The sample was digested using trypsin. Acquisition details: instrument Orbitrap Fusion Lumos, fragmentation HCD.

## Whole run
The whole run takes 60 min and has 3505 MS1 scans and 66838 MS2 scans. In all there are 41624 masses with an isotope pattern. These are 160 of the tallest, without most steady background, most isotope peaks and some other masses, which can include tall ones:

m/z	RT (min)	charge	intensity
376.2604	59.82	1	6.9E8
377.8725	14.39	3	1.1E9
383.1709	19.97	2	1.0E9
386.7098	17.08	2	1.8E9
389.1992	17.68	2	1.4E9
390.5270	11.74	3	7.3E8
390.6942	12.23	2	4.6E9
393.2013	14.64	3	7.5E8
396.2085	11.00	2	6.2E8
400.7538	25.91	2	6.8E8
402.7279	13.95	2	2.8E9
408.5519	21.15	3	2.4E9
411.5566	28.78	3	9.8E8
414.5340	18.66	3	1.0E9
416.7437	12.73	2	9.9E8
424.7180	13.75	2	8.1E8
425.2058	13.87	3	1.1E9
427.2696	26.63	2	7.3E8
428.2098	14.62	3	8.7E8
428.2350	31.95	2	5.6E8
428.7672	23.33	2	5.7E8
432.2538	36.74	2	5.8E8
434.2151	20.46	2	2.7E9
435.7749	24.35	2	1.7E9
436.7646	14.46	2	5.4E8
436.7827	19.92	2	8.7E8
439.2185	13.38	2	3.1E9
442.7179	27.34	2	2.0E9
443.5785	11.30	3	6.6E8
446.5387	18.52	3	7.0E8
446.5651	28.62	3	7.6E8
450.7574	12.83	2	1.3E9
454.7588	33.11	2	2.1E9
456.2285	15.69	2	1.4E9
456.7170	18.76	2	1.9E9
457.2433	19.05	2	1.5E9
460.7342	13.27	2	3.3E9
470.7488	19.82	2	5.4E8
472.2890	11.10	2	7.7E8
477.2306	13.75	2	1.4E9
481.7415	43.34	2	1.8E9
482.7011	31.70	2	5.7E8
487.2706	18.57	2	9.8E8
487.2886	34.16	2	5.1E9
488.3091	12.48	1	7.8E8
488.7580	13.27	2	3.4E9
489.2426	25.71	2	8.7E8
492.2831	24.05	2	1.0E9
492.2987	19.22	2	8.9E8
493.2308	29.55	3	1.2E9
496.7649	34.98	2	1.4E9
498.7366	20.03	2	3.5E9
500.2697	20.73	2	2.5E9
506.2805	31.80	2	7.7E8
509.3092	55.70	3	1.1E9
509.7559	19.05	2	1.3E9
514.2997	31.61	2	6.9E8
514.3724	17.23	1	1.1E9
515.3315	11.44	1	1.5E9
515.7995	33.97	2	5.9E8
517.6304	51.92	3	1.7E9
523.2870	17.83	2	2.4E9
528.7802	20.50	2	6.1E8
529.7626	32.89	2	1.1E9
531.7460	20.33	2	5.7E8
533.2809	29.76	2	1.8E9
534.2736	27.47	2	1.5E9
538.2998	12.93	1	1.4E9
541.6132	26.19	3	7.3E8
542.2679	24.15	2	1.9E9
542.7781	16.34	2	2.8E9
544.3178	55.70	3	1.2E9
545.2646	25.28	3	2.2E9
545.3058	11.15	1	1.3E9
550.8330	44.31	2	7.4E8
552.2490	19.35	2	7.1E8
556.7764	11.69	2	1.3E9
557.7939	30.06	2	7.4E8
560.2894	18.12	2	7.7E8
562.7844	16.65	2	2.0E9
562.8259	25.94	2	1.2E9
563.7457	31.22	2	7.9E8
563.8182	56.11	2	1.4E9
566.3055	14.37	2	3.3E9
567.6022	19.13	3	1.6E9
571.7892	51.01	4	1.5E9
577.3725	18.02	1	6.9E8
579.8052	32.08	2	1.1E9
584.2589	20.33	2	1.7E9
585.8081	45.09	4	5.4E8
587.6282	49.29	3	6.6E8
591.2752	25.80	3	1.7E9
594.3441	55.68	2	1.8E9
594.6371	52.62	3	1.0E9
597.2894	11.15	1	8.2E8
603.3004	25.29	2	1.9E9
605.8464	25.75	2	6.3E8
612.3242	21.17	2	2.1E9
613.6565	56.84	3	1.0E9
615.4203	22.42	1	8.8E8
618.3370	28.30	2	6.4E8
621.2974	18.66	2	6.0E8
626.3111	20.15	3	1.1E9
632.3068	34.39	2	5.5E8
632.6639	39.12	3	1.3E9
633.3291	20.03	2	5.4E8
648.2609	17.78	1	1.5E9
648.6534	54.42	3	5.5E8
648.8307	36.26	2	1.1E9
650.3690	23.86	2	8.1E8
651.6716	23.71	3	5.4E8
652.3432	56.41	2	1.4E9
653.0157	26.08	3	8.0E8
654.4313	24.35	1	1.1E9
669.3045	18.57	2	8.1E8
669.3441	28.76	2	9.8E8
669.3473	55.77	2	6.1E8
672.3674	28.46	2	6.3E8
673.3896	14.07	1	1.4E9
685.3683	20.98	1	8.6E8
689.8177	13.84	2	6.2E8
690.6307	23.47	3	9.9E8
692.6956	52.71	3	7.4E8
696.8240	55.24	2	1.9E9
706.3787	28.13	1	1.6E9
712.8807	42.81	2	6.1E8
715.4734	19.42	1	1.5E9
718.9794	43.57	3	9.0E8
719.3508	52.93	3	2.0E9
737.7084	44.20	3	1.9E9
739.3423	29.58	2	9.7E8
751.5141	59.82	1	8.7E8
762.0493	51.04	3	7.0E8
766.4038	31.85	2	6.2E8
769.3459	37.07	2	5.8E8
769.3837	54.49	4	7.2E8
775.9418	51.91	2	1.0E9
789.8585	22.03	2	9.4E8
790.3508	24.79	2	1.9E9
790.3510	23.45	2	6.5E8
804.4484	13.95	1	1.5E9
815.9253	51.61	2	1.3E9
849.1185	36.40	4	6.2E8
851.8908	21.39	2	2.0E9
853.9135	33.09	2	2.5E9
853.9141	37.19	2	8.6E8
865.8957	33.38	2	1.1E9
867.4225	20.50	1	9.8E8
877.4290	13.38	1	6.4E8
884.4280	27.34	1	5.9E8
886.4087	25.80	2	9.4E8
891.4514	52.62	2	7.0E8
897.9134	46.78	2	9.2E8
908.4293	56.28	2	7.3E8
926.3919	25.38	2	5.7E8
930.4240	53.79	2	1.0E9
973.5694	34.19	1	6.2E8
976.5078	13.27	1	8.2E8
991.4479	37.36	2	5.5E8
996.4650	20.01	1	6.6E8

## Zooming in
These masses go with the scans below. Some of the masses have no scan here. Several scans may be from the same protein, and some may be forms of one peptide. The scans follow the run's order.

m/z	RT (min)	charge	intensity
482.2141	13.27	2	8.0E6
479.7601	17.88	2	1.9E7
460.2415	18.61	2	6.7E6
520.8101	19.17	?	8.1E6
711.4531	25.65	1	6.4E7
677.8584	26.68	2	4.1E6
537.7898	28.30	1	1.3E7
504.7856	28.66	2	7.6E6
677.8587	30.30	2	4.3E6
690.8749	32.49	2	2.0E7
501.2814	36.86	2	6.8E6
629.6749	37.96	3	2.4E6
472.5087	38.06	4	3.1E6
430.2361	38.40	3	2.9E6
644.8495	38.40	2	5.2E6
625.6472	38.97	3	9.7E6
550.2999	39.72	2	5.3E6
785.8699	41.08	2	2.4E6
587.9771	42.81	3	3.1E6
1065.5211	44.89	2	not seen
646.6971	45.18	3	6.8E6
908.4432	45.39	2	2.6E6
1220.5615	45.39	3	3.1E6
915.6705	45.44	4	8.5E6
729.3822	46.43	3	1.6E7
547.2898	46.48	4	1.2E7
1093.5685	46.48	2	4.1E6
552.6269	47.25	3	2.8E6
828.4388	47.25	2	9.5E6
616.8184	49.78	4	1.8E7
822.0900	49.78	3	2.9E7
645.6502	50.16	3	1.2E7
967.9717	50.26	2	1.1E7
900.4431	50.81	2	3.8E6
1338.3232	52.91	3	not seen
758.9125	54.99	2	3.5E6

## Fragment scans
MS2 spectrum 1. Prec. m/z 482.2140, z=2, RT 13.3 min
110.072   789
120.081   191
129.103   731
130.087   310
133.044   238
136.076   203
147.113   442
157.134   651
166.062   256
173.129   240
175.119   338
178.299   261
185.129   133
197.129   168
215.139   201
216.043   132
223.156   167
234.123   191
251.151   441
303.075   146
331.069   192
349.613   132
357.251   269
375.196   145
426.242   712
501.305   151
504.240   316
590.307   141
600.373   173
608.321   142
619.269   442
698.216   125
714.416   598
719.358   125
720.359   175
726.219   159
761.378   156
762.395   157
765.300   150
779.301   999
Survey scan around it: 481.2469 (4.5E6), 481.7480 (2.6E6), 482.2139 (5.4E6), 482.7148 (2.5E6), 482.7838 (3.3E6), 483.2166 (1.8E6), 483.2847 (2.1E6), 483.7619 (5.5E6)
Annotation: 779.301 y6; 157.134 a2; 619.269 y5; 175.119 y1; 504.240 y4; 133.044 Imm-C(cam); 375.196 y3; 185.129 b2
ID: ALC[Carbamidomethyl]DEAER (confidence 99%)
Another precursor seems to contribute: IHNVGSPLK, 2+, precursor 482.78. Ions: 147.113 y1; 251.151 b2; 357.251 y3; 501.305 y5; 600.373 y6; 714.416 y7

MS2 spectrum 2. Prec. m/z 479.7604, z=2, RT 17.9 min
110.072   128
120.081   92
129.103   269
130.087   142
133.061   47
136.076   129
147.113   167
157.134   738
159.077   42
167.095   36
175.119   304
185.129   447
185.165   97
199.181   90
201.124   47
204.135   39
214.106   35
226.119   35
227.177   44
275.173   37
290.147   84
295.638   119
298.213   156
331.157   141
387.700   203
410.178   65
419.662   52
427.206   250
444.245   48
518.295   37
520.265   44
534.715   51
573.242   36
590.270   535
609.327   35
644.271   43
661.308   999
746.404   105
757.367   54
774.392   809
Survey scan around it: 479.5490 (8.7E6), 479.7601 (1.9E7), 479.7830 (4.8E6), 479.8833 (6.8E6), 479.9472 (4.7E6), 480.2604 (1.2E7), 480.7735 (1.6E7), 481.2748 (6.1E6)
Annotation: 661.308 y5; 774.392 y6; 157.134 a2; 590.270 y4; 185.129 b2; 175.119 y1; 427.206 y3; 387.700 y6^2; 298.213 b3; 331.157 y5^2; 136.076 Imm-Y; 110.072 Imm-H; 295.638 y4^2; 199.181 int. LL-CO; 290.147 y2; 410.178 y3-NH3; 757.367 y6-NH3; 444.245 y7^2; 227.177 int. LL; 573.242 y4-NH3
ID: ALLAYHDR (confidence 99%)

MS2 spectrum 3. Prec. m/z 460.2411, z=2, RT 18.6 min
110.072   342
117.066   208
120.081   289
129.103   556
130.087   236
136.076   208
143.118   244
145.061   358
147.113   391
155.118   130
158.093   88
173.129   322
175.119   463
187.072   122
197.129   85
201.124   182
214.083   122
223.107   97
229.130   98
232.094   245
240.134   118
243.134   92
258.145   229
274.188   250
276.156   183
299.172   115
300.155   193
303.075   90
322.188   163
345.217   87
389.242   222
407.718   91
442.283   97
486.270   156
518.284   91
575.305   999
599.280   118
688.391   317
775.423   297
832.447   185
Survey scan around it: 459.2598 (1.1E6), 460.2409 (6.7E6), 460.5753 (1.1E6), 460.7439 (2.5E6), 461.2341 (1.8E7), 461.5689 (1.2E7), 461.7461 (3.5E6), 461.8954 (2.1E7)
Annotation: 575.305 y5; 129.103 y1-H2O; 147.113 y1; 145.061 b2; 173.129 int. SL-CO; 688.391 y6; 775.423 y7; 232.094 b3; 130.087 y1-NH3; 258.145 y2-H2O; 389.242 y3; 117.066 a2; 300.155 int. LGE; 832.447 y8; 276.156 y2; 201.124 int. SL; 214.083 b3-H2O; 187.072 int. GE; 243.134 int. EL; 407.718 y8-H2O^2; 518.284 y4
ID: SGSLGELEK (confidence 99%)

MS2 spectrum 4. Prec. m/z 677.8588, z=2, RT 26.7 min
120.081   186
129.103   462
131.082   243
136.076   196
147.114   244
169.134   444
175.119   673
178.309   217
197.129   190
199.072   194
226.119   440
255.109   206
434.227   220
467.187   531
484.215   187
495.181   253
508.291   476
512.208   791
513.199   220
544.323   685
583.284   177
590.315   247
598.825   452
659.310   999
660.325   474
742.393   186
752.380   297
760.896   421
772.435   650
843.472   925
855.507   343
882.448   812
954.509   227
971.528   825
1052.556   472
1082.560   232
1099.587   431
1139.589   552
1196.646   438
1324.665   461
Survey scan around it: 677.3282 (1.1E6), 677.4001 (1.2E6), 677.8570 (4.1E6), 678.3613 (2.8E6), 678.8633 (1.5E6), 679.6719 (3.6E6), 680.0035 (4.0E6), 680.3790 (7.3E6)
Annotation: 843.472 y8; 971.528 y9; 544.323 y5; 175.119 y1; 772.435 y7; 598.825 y11^2; 226.119 int. PQ; 1196.646 y11; 1099.587 y10; 590.315 y11-NH3^2; 131.082 a1; 1082.560 y10-NH3; 954.509 y9-NH3; 583.284 b5
ID: [Carbamidomethyl]-TPQQALDAAVQR (confidence 85%)

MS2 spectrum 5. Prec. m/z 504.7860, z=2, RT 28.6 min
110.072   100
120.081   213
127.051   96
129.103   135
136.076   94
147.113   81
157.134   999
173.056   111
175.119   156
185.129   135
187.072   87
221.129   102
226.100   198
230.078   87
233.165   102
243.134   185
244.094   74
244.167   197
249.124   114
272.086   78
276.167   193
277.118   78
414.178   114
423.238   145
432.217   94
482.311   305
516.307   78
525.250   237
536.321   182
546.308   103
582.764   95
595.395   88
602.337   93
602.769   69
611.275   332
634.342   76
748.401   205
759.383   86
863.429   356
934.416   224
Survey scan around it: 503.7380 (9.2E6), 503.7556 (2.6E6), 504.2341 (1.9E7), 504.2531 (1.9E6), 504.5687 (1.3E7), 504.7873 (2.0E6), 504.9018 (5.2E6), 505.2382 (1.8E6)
Annotation: 482.311 y4; 120.081 Imm-F; 175.119 y1; 249.124 a2; 414.178 b3; 110.072 Imm-H; 595.395 y5; 277.118 b2
ID: FEHLPLPR (confidence 98%)

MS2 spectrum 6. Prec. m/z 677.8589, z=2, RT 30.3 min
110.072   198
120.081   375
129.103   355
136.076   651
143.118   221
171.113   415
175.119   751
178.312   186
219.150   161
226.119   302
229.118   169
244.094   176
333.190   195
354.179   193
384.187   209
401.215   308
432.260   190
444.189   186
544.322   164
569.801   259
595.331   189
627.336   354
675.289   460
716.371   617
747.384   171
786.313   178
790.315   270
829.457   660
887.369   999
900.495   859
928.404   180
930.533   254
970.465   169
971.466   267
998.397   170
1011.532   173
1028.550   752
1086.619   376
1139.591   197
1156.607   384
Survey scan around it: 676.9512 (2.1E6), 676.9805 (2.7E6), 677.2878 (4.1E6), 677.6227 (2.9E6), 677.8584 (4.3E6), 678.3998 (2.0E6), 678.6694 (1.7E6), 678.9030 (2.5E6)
Annotation: 900.495 y8; 1028.550 y9; 175.119 y1; 829.457 y7; 716.371 y6; 171.113 a2; 1156.607 y10; 627.336 y11^2; 226.119 int. PQ; 569.801 y10-H2O^2; 1139.591 y10-NH3; 354.179 int. PQQ; 244.094 int. D[Carbamidomethyl]A; 1011.532 y9-NH3; 544.322 y5
ID: TPQQALD[Carbamidomethyl]AAVQR (confidence 90%)

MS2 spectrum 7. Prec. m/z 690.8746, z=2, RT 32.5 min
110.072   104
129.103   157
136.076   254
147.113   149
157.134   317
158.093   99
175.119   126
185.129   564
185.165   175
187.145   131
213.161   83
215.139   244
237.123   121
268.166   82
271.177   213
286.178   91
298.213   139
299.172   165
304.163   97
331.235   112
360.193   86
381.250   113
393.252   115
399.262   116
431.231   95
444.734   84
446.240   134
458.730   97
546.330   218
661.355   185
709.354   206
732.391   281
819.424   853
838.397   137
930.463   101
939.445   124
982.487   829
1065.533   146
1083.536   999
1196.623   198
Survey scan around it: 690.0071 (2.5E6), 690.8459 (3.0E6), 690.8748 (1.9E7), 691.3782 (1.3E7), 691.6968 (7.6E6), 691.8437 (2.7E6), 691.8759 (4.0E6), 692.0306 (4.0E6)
Annotation: none made
ID: no peptide assigned

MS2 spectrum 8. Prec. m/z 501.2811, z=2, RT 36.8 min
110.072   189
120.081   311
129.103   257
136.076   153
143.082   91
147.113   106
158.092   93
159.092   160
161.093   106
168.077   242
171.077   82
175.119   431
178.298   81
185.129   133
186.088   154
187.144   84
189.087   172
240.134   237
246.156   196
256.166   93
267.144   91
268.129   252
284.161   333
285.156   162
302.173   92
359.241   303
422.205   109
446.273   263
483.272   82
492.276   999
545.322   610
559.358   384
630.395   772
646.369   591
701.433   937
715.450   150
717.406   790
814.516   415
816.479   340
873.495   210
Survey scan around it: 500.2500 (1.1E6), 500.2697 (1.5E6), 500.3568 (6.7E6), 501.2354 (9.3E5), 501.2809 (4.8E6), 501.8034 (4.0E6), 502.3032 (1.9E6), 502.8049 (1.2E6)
Annotation: 492.276 p-H2O^2; 717.406 y6; 545.322 y4; 646.369 y5; 175.119 y1; 816.479 y7; 359.241 y3; 268.129 b3-NH3; 168.077 b2-H2O; 873.495 y8; 246.156 y2; 285.156 b3; 159.092 Imm-W; 186.088 b2; 185.129 int. LA; 158.092 a2; 267.144 b3-H2O
ID: QGVATWLAR (confidence 99%)
Another precursor seems to contribute: STLAALSLAR, 2+, precursor 501.80. Ions: 189.087 b2; 302.173 b3; 446.273 y4; 559.358 y5; 630.395 y6; 701.433 y7; 814.516 y8

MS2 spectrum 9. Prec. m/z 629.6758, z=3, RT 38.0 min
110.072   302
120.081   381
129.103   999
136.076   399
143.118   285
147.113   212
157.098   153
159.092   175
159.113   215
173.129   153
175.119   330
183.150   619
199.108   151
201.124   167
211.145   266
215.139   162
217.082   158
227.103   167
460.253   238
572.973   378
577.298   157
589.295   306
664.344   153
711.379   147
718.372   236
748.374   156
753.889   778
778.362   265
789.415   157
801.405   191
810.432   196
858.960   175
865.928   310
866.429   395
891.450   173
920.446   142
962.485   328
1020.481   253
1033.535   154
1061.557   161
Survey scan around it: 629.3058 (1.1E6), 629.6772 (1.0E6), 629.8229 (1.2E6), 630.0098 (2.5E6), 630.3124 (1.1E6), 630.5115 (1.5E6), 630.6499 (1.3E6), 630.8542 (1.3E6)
Annotation: 753.889 y14^2; 572.973 y16^3; 175.119 y1; 962.485 y8; 110.072 Imm-H; 143.118 a2; 778.362 y6; 718.372 y13^2; 810.432 y15^2; 858.960 y16^2; 891.450 y7; 1061.557 y9
ID: GIPIATTTAVALAEHHER (confidence 99%)

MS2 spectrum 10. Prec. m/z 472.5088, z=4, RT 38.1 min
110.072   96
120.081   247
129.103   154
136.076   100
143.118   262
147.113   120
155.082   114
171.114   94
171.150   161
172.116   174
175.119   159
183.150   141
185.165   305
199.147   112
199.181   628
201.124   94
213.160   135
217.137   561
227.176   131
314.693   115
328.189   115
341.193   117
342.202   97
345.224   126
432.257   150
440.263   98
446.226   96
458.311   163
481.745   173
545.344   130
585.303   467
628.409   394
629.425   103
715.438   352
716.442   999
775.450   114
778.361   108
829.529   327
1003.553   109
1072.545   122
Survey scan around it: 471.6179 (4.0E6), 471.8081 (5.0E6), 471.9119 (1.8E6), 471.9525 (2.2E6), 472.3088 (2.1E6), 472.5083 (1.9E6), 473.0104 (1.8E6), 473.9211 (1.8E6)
Annotation: 143.118 a2; 481.745 y8^2; 175.119 y1; 778.361 y6; 110.072 Imm-H; 446.226 y7^2; 171.114 b2
ID: GIPIATTTAVALAEHHER (confidence 90%)

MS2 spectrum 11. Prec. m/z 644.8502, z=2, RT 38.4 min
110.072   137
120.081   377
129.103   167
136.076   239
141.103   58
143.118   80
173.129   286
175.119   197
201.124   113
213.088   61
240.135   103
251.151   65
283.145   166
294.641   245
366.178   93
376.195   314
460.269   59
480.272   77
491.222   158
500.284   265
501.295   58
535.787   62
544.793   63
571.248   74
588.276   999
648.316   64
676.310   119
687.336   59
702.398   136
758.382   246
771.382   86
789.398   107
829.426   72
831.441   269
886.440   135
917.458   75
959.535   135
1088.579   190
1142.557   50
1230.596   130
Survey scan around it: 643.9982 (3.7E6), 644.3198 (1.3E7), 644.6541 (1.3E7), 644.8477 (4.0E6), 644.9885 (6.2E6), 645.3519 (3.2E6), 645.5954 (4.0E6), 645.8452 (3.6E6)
Annotation: 173.129 a2; 831.441 y6; 175.119 y1; 1088.579 y8; 702.398 y5; 959.535 y7; 201.124 b2; 480.272 y7^2; 544.793 y8^2; 535.787 y8-H2O^2; 460.269 y3
ID: SIEKELEWVR (confidence 99%)

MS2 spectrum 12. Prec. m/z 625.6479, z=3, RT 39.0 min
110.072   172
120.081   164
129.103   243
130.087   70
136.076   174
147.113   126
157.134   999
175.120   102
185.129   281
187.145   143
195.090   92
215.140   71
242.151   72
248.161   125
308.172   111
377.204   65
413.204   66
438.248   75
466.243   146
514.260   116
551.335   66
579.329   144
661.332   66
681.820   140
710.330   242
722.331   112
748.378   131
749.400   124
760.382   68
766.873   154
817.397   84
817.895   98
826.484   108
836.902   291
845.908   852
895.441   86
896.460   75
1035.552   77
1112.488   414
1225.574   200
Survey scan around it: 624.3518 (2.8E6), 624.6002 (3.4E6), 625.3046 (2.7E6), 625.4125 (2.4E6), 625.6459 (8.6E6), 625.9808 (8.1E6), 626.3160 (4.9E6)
Annotation: 157.134 a2; 845.908 y15^2; 1112.488 y9; 836.902 y15-H2O^2; 185.129 b2; 129.103 y1-H2O; 710.330 y12^2; 1225.574 y10; 110.072 Imm-H; 120.081 Imm-F; 766.873 y13^2; 187.145 int. TI-CO; 681.820 y11^2; 147.113 y1; 248.161 y2; 514.260 y4; 308.172 int. IGH; 817.895 y14^2 M+1; 195.090 int. GH; 895.441 y7; 817.397 y14^2; 242.151 b3; 215.140 int. TI; 130.087 y1-NH3; 661.332 y5; 377.204 y3
ID: ALGTIGHIGC[Carbamidomethyl]FSFHETK (confidence 99%)

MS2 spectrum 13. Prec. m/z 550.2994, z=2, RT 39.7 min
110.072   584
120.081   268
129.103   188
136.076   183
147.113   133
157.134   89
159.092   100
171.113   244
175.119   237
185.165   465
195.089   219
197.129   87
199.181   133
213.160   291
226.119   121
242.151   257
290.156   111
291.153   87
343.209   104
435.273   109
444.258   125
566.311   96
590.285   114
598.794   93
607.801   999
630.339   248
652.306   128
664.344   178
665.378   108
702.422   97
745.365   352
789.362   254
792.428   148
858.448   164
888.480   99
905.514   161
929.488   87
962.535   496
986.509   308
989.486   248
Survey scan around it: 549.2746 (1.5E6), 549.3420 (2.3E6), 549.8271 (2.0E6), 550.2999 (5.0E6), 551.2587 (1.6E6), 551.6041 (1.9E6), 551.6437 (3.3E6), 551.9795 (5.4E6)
Annotation: 110.072 Imm-H; 962.535 y8; 120.081 Imm-F; 175.119 y1; 195.089 b2; 905.514 y7; 792.428 y6; 444.258 y7-H2O^2; 435.273 y3; 888.480 y7-NH3
ID: HGIEIDFIR (confidence 99%)

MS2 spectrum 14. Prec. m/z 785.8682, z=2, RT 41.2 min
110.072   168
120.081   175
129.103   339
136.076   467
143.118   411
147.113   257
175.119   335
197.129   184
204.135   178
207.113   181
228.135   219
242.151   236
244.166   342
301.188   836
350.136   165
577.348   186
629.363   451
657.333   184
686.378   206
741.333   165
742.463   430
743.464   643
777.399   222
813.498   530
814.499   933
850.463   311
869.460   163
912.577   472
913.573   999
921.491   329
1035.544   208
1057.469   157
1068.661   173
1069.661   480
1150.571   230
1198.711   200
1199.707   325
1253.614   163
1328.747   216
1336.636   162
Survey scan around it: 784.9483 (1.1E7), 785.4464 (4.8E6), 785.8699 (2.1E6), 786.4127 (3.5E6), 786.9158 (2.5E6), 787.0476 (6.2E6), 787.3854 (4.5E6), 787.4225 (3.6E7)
Annotation: 136.076 Imm-Y; 175.119 y1; 850.463 y7; 1150.571 y10; 1035.544 y9; 577.348 y5; 207.113 a2; 120.081 Imm-F; 350.136 b3; 1336.636 y12
ID: YADADNAC[Carbamidomethyl]IFVGVR (confidence 99%)

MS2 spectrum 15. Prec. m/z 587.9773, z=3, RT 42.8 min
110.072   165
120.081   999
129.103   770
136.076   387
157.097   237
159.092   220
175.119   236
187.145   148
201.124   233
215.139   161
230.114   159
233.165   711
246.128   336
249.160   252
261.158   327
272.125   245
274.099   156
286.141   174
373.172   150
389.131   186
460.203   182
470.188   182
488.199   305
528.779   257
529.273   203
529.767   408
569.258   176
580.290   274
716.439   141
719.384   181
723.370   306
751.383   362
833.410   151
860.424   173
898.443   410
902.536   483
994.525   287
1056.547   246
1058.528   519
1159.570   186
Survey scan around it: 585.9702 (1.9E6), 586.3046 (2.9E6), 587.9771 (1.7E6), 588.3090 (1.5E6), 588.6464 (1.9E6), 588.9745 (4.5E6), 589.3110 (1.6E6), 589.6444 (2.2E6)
Annotation: 120.081 Imm-F; 233.165 a2; 1058.528 y8; 529.767 y8^2; 751.383 y13^2; 261.158 b2; 994.525 y8-CH4SO; 580.290 y9^2; 175.119 y1; 1159.570 y9; 719.384 y13-CH4SO^2; 110.072 Imm-H; 230.114 int. GAT; 833.410 y6
ID: FLGATITPQHLM[Oxidation]FNR (confidence 90%)

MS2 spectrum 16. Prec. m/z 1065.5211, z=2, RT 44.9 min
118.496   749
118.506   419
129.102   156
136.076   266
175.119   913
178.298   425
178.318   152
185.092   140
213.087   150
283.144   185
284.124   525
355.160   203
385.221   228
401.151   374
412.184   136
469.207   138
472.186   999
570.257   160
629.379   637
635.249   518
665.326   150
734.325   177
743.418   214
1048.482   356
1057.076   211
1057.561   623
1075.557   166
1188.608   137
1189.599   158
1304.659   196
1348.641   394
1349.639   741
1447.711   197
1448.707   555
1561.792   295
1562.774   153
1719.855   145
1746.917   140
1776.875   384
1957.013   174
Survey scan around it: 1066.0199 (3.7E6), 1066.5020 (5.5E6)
Annotation: 175.119 y1; 629.379 y5; 284.124 b3; 1348.641 y11; 743.418 y6; 355.160 b4; 1447.711 y12; 570.257 b7; 213.087 b2; 665.326 b8-H2O; 185.092 a2; 469.207 b6; 1188.608 y10; 412.184 b5
ID: DPAAGGTLVC[Carbamidomethyl]NTTENPPLFR (confidence 99%)

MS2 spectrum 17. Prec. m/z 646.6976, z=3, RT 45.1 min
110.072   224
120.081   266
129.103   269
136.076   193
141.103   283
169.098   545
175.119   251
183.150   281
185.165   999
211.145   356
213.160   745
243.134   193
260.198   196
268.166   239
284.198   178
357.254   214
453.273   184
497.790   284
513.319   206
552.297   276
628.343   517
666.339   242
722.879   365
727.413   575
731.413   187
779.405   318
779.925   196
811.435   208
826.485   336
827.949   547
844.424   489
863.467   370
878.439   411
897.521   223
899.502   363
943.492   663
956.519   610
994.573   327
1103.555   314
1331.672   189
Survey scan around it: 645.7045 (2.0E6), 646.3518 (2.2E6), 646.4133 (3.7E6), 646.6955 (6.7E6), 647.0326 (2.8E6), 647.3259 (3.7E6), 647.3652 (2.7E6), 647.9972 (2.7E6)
Annotation: 185.165 a2; 213.160 b2; 956.519 y9; 827.949 y15^2; 169.098 int. AP; 863.467 y16^2; 722.879 y13^2; 899.502 y8; 211.145 int. PL; 1103.555 y10; 141.103 int. AP-CO; 183.150 int. PL-CO; 175.119 y1; 666.339 y12^2; 268.166 int. VAP; 243.134 int. IE; 1331.672 y12; 731.413 y6; 453.273 int. PLIE; 284.198 b3
ID: LVAPLIEVM[Oxidation]GPAADELKR (confidence 99%)

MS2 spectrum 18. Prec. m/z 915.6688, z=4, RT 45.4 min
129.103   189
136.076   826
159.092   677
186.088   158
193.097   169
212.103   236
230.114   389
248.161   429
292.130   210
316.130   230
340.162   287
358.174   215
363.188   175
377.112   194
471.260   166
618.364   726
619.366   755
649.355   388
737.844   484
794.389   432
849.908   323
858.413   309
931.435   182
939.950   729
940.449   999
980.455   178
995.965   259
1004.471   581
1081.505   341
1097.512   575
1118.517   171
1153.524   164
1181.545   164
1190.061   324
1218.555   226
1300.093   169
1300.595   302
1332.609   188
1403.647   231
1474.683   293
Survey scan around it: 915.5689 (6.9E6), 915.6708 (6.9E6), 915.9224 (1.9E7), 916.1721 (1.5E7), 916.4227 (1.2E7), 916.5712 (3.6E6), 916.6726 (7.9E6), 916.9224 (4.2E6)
Annotation: 136.076 Imm-Y; 159.092 Imm-W; 248.161 y2; 230.114 b3; 649.355 y6; 1081.505 y10; 340.162 b4-H2O; 212.103 b3-H2O; 1403.647 y13; 1218.555 y11; 358.174 b4; 129.103 y1-H2O; 1332.609 y12; 363.188 y3; 471.260 b5
ID: GATQINDMLTGYGQWEYQISANHSESD[Methyl]SAKDTK (confidence 25%); else GATQINDMLTGYGQWEYQISANHSE[Methyl]SDSAKDTK (confidence 10%)
The fragments leave the site open.

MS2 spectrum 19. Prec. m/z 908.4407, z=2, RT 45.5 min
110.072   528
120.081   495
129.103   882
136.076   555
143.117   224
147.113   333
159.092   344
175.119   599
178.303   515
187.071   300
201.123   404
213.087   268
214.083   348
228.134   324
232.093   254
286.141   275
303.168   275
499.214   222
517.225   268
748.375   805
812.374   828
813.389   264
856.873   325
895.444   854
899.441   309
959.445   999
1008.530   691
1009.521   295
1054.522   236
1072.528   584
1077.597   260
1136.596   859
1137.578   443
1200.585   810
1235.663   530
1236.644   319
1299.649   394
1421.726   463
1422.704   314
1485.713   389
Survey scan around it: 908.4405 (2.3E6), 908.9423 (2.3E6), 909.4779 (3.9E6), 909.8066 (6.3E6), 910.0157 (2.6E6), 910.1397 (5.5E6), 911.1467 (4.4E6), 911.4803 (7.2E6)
Annotation: 959.445 y8; 895.444 y8-CH4SO; 812.374 y7; 1200.585 y10; 748.375 y7-CH4SO; 1008.530 y9-CH4SO; 175.119 y1; 1072.528 y9; 136.076 Imm-Y; 1235.663 y11-CH4SO; 120.081 Imm-F; 1421.726 y13-CH4SO; 1299.649 y11; 1485.713 y13; 214.083 b3-H2O; 899.441 p-H2O^2; 286.141 int. VGE; 517.225 b6; 232.093 b3; 499.214 b6-H2O
ID: SSGVGEVQLFGAQYAM[Oxidation]R (confidence 99%)

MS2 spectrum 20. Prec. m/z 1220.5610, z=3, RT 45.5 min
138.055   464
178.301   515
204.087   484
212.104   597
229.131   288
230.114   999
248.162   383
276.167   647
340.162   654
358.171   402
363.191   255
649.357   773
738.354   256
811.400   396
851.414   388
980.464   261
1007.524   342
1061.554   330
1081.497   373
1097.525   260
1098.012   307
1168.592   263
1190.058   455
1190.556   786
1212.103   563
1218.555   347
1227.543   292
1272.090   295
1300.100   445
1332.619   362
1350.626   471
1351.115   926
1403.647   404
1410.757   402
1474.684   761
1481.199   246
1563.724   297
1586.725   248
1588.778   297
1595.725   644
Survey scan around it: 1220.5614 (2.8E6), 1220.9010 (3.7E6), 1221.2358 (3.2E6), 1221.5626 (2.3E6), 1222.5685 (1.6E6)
Annotation: 230.114 b3; 649.357 y6; 340.162 b4-H2O; 212.104 b3-H2O; 1403.647 y13; 358.171 b4; 851.414 y8; 248.162 y2; 1081.497 y10; 1332.619 y12; 1218.555 y11; 363.191 y3; 1586.725 y15-NH3
ID: GATQINDMLTGYGQWEYQISANHSE[Methyl]SDSAKDTK (confidence 30%)

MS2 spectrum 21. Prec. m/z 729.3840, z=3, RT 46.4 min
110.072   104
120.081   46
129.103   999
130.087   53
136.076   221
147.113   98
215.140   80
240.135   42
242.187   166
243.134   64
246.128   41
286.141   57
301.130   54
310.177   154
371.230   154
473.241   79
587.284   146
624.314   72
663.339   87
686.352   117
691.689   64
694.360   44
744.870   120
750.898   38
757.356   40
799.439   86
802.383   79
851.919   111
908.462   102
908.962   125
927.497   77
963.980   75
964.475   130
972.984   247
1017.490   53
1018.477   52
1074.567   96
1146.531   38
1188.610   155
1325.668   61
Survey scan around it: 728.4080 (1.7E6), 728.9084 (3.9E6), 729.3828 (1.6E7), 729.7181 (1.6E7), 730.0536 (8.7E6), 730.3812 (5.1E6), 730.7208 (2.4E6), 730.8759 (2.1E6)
Annotation: 129.103 y1-H2O; 972.984 y15^2; 136.076 Imm-Y; 242.187 b2; 1188.610 y9; 371.230 b3; 310.177 y2; 587.284 y4; 964.475 y15-NH3^2; 908.962 y14^2 M+1; 744.870 y11^2; 686.352 y5; 851.919 y13^2; 110.072 Imm-H; 908.462 y14^2; 147.113 y1; 1074.567 y8; 663.339 y10^2; 799.439 y6; 215.140 int. EI-CO; 802.383 y12^2; 473.241 y3; 927.497 y7; 963.980 y15-H2O^2; 243.134 int. EI; 691.689 y16^3; 1325.668 y10; 301.130 int. YH; 130.087 y1-NH3; 120.081 Imm-F; 694.360 b11^2; 750.898 b12^2
ID: LKEIVDYHNFQLVNYYK (confidence 99%)

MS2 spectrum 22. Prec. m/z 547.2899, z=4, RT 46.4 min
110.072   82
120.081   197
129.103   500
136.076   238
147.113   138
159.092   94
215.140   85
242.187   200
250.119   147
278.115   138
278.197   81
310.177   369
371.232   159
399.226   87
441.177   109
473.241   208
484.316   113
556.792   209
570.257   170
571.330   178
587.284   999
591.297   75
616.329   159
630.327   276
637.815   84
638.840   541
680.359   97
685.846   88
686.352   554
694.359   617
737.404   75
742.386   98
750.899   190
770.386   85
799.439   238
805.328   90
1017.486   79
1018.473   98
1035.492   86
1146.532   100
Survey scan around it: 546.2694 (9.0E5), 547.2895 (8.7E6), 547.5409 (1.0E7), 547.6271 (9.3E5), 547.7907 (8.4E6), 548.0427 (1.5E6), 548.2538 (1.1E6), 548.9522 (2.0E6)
Same neutral mass as scan 21, at another charge and at about the same time. The peaks in common include that scan's b11^2, b12^2, y1, y2, y3, y4, y5 and y6.
Annotation: 587.284 y4; 694.359 b11^2; 686.352 y5; 129.103 y1-H2O; 310.177 y2; 630.327 b10^2; 799.439 y6; 136.076 Imm-Y; 556.792 b9^2; 473.241 y3; 242.187 b2; 120.081 Imm-F; 750.899 b12^2; 570.257 y4-NH3; 371.232 b3; 250.119 int. NY-CO; 147.113 y1; 278.115 int. NY; 484.316 b4; 441.177 int. NYY; 742.386 b12-NH3^2; 685.846 b11-NH3^2; 110.072 Imm-H
ID: LKEIVDYHNFQLVNYYK (confidence 99%)

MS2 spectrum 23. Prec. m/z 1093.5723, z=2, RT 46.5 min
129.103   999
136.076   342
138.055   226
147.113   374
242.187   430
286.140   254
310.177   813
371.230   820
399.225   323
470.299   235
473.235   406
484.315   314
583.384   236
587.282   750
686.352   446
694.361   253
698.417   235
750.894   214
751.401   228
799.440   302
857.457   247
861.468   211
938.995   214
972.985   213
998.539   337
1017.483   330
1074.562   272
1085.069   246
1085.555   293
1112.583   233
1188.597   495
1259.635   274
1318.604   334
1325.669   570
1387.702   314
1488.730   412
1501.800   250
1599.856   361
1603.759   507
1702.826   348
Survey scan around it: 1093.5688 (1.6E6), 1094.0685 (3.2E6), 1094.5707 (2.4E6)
Same neutral mass as scan 21, in a different charge state and at about the same time. Shared peaks include that scan's y3, y4, y5, y6, y8, y9, y10 and y15^2.
Annotation: 129.103 y1-H2O; 371.230 b3; 310.177 y2; 587.282 y4; 1325.669 y10; 1603.759 y12; 1188.597 y9; 686.352 y5; 242.187 b2; 1488.730 y11; 473.235 y3; 147.113 y1; 1599.856 b13; 1702.826 y13; 136.076 Imm-Y; 998.539 b8; 484.315 b4; 1387.702 b11; 799.440 y6; 1259.635 b10; 1074.562 y8; 694.361 b11^2; 857.457 b14^2; 1085.069 p-NH3^2; 583.384 b5; 698.417 b6; 470.299 int. KEIV; 1112.583 b9; 751.401 b12^2 M+1; 938.995 b15^2; 750.894 b12^2; 972.985 y15^2; 861.468 b7
ID: LKEIVDYHNFQLVNYYK (confidence 99%)

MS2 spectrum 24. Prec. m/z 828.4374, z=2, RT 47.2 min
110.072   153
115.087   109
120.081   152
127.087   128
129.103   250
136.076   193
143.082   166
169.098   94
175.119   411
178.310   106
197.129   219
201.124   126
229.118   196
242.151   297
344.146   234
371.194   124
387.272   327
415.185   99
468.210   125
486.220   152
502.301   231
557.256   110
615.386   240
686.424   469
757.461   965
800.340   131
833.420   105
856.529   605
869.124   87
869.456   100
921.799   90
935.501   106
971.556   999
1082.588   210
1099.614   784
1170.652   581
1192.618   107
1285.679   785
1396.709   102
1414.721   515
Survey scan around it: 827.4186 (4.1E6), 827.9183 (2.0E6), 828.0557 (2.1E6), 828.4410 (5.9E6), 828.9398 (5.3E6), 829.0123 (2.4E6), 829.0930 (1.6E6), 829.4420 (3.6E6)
Annotation: 971.556 y9; 757.461 y7; 1285.679 y12; 1099.614 y10; 856.529 y8; 1170.652 y11; 1414.721 y13; 686.424 y6; 175.119 y1; 387.272 y3; 242.151 b3; 615.386 y5; 344.146 int. VED; 502.301 y4; 1082.588 y10-NH3; 229.118 int. VE; 143.082 b2; 486.220 b5; 800.340 b8; 201.124 int. VE-CO; 468.210 b5-H2O; 371.194 b4; 557.256 b6; 115.087 a2; 1396.709 y13-H2O; 415.185 int. AVED
ID: AAVEDAQDVAALDLVR (confidence 99%)

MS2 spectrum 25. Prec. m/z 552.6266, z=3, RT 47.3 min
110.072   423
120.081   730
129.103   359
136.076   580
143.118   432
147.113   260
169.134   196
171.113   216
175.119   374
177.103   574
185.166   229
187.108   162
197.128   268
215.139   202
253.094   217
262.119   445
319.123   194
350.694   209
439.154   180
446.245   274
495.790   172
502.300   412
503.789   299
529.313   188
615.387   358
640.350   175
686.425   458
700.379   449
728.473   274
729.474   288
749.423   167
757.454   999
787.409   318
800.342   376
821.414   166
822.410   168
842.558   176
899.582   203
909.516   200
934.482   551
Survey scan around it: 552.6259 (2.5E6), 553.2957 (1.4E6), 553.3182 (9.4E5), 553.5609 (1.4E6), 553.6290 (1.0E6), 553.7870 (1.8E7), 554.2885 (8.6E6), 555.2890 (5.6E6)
The same neutral mass as scan 24, in a different charge state and at about the same time. The peaks in common include scan 24's b8, y1, y4, y5, y6 and y7.
Annotation: 757.454 y7; 686.425 y6; 502.300 y4; 800.342 b8; 175.119 y1; 615.387 y5
ID: AAVEDAQDVAALDLVR (confidence 90%)

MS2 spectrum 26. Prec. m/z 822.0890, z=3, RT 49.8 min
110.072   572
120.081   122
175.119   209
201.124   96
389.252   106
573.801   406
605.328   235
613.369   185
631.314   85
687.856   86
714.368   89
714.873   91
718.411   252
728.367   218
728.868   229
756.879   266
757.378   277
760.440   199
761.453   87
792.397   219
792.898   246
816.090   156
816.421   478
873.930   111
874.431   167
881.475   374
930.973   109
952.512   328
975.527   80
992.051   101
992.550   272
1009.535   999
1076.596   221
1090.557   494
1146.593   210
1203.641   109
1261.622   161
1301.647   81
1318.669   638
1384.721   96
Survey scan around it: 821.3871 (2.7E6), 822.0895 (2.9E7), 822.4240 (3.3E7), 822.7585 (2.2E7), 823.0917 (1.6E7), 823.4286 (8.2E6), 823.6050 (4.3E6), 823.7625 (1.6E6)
Annotation: 1009.535 y9; 1318.669 b11; 110.072 Imm-H; 1090.557 b9; 816.421 p-NH3^3; 573.801 y10^2; 881.475 y7; 952.512 y8; 757.378 b13^2 M+1; 756.879 b13^2; 718.411 y6; 792.898 b14^2 M+1; 605.328 y5; 728.868 b12^2 M+1; 792.397 b14^2; 728.367 b12^2; 1146.593 y10; 175.119 y1; 760.440 b6; 613.369 b5; 874.431 b15^2 M+1; 1261.622 y11; 816.090 p-H2O^3; 120.081 Imm-F; 873.930 b15^2; 1203.641 b10; 201.124 int. IS; 687.856 y12^2; 631.314 y11^2; 1301.647 b11-NH3; 975.527 b8
ID: RIETLFTNDLDHGAYISE[Methyl]TVR (confidence 80%); else RIETLFTNDLDHGAYISETVR[Methyl] (confidence 5%)
The fragments leave the site open.

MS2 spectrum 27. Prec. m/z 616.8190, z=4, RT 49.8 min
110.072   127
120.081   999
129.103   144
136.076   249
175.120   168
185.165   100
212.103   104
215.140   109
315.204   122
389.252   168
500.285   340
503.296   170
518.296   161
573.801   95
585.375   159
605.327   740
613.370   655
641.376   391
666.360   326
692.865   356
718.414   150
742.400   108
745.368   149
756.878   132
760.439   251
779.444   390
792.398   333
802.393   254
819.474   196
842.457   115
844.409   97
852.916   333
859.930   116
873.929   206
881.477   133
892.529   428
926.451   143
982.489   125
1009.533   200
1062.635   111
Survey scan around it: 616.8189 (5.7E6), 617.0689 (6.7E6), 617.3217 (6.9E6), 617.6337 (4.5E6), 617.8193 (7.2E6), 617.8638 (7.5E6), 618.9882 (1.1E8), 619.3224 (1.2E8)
Annotation: 120.081 Imm-F; 605.327 y5; 613.370 b5; 500.285 b4; 792.398 b14^2; 852.916 y15^2; 802.393 y14^2; 760.439 b6; 136.076 Imm-Y; 873.929 b15^2; 1009.533 y9; 175.120 y1; 518.296 y4; 585.375 a5; 718.414 y6; 745.368 y13^2; 926.451 y16^2; 881.477 y7; 756.878 b13^2; 110.072 Imm-H; 215.140 int. TL; 844.409 y15-NH3^2; 573.801 y10^2
ID: RIETLFTNDLDHGAYISE[Methyl]TVR (confidence 80%); else RIETLFTNDLDHGAYISETVR[Methyl] (confidence 5%)
The fragments leave the site open.

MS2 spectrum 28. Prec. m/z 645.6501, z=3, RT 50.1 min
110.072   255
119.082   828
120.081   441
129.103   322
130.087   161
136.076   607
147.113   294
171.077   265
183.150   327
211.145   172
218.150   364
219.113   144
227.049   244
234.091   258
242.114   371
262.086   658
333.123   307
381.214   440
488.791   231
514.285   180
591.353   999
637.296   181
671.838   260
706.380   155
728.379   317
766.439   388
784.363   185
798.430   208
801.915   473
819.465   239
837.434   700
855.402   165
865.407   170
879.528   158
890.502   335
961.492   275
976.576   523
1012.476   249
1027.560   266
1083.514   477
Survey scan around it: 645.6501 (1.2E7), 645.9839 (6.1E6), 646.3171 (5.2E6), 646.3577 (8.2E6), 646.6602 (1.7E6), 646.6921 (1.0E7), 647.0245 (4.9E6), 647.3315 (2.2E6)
Annotation: 591.353 y5; 837.434 y15^2; 262.086 b2; 136.076 Imm-Y; 801.915 y14^2; 120.081 Imm-F; 381.214 y3; 218.150 y2; 890.502 y8; 183.150 int. PI-CO; 129.103 y1-H2O; 728.379 y13^2; 333.123 b3; 147.113 y1; 1027.560 y9; 671.838 y12^2; 234.091 a2; 110.072 Imm-H; 819.465 y7; 514.285 y9^2; 211.145 int. PI; 130.087 y1-NH3; 706.380 y6; 219.113 int. AF
ID: TC[Carbamidomethyl]AFIDAEHALDPIYAK (confidence 99%)
Another precursor seems to contribute: KHSQFIGYPITLYLEK, 3+, precursor 646.36. Ions: 766.439 y6; 798.430 b7; 879.528 y7; 961.492 b8; 976.576 y8

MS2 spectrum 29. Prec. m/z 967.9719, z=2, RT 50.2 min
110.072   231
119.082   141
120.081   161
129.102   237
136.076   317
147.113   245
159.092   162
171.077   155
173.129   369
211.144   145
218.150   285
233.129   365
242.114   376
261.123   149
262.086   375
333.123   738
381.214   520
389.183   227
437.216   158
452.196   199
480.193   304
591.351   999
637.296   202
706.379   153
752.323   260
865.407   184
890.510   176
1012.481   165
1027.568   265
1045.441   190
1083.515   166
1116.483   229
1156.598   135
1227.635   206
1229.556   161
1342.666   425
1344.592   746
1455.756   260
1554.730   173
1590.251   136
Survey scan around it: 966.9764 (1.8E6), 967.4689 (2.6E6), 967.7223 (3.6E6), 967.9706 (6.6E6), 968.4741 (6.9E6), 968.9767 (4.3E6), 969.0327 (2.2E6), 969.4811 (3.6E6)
Same neutral mass as scan 28, at another charge and at about the same time. The peaks in common include scan 28's b2, b3, y1, y2, y3, y5, y6 and y9.
Annotation: 591.351 y5; 1344.592 b12; 333.123 b3; 381.214 y3; 1342.666 y12; 262.086 b2; 136.076 Imm-Y; 480.193 b4; 218.150 y2; 1027.568 y9; 1455.756 y13; 147.113 y1; 129.102 y1-H2O; 110.072 Imm-H; 1116.483 b10; 1227.635 y11; 452.196 a4; 1045.441 b9; 1554.730 b14; 1229.556 b11; 120.081 Imm-F; 437.216 int. HALD; 706.379 y6; 211.144 int. PI; 1156.598 y10
ID: TC[Carbamidomethyl]AFIDAEHALDPIYAK (confidence 99%)

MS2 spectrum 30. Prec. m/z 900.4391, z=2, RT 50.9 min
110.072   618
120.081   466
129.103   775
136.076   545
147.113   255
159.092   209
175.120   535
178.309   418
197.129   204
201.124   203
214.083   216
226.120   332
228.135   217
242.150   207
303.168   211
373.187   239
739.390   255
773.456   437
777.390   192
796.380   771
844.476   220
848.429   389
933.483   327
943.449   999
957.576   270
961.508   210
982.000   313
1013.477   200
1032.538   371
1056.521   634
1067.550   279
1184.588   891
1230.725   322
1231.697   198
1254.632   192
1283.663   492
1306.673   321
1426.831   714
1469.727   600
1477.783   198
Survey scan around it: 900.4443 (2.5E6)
Compared with scan 19, the neutral mass is about 16.00 Da lighter. Recurring here: scan 19's y1. Moved by the same mass: scan 19's y7 to 796.380, y8 to 943.449, y10 to 1184.588, y11 to 1283.663, y13 to 1469.727.
Annotation: 943.449 y8; 1184.588 y10; 796.380 y7; 1469.727 y13; 136.076 Imm-Y; 175.120 y1; 1283.663 y11; 120.081 Imm-F; 228.135 int. VQ; 214.083 b3-H2O; 242.150 int. QL
ID: SSGVGEVQLFGAQYAMR (confidence 90%)

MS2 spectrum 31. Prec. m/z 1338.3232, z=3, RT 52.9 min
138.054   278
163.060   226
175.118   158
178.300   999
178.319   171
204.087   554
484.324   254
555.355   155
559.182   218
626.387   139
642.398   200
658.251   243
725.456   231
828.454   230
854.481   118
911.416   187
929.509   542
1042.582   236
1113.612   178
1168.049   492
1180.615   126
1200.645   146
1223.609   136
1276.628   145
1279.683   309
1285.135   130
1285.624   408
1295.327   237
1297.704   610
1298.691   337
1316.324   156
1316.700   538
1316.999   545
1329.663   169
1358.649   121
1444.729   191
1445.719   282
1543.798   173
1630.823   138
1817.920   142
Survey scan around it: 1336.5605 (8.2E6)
Annotation: 1297.704 b13; 929.509 y9; 1279.683 b13-H2O; 484.324 y4; 658.251 int. PC[Carbamidomethyl]DGEV; 1042.582 y10; 828.454 y8; 559.182 int. PC[Carbamidomethyl]DGE; 642.398 y6; 1444.729 y14; 1113.612 y11; 1543.798 y15; 175.118 y1; 555.355 y5; 1200.645 y12; 1630.823 y16
ID: KGDVVLVEAGDTIPC[Carbamidomethyl]DGEVLEGGASVDESAITGESAPVIR at M+1 (confidence 90%)

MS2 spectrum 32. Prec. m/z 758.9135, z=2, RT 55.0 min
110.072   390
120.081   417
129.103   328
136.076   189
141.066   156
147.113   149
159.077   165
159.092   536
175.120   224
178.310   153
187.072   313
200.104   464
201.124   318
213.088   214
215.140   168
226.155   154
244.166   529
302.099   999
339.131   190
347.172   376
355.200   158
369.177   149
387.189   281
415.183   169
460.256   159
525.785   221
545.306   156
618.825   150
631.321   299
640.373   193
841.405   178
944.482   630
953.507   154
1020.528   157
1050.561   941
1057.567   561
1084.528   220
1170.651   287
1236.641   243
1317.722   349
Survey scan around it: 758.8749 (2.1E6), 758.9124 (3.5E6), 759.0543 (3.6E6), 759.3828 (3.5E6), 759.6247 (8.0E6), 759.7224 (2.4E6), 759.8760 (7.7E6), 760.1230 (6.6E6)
Annotation: 944.482 y8; 1057.567 y9; 200.104 b2; 120.081 Imm-F; 347.172 b3; 1317.722 y11; 1170.651 y10; 175.120 y1; 460.256 b4; 545.306 y5
ID: AQFLID[Carbamidomethyl]QVLGEAR (confidence 70%)

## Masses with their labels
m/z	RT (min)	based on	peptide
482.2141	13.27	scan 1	ALC[Carbamidomethyl]DEAER
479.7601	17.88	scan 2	ALLAYHDR
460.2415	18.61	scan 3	SGSLGELEK
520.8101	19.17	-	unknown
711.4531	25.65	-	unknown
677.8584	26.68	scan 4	[Carbamidomethyl]-TPQQALDAAVQR
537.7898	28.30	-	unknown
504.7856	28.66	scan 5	FEHLPLPR
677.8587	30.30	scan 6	TPQQALD[Carbamidomethyl]AAVQR
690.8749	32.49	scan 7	unknown
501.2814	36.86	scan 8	QGVATWLAR
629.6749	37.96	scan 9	GIPIATTTAVALAEHHER
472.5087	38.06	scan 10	GIPIATTTAVALAEHHER
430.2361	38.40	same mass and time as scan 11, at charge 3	SIEKELEWVR
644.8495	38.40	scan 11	SIEKELEWVR
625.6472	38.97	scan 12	ALGTIGHIGC[Carbamidomethyl]FSFHETK
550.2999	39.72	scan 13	HGIEIDFIR
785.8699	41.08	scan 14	YADADNAC[Carbamidomethyl]IFVGVR
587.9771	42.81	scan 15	FLGATITPQHLM[Oxidation]FNR
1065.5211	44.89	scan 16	DPAAGGTLVC[Carbamidomethyl]NTTENPPLFR
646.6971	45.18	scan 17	LVAPLIEVM[Oxidation]GPAADELKR
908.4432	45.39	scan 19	SSGVGEVQLFGAQYAM[Oxidation]R
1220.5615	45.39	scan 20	GATQINDMLTGYGQWEYQISANHSE[Methyl]SDSAKDTK (only a guess)
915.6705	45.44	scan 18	GATQINDMLTGYGQWEYQISANHSESD[Methyl]SAKDTK (only a guess)
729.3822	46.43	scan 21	LKEIVDYHNFQLVNYYK
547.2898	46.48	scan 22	LKEIVDYHNFQLVNYYK
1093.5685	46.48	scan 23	LKEIVDYHNFQLVNYYK
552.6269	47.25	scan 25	AAVEDAQDVAALDLVR
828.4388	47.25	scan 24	AAVEDAQDVAALDLVR
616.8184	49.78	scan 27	RIETLFTNDLDHGAYISE[Methyl]TVR (site uncertain)
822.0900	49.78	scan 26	RIETLFTNDLDHGAYISE[Methyl]TVR (site uncertain)
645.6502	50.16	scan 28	TC[Carbamidomethyl]AFIDAEHALDPIYAK
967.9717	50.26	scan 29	TC[Carbamidomethyl]AFIDAEHALDPIYAK
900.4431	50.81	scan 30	SSGVGEVQLFGAQYAMR
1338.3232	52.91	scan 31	KGDVVLVEAGDTIPC[Carbamidomethyl]DGEVLEGGASVDESAITGESAPVIR at M+1
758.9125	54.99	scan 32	AQFLID[Carbamidomethyl]QVLGEAR (uncertain)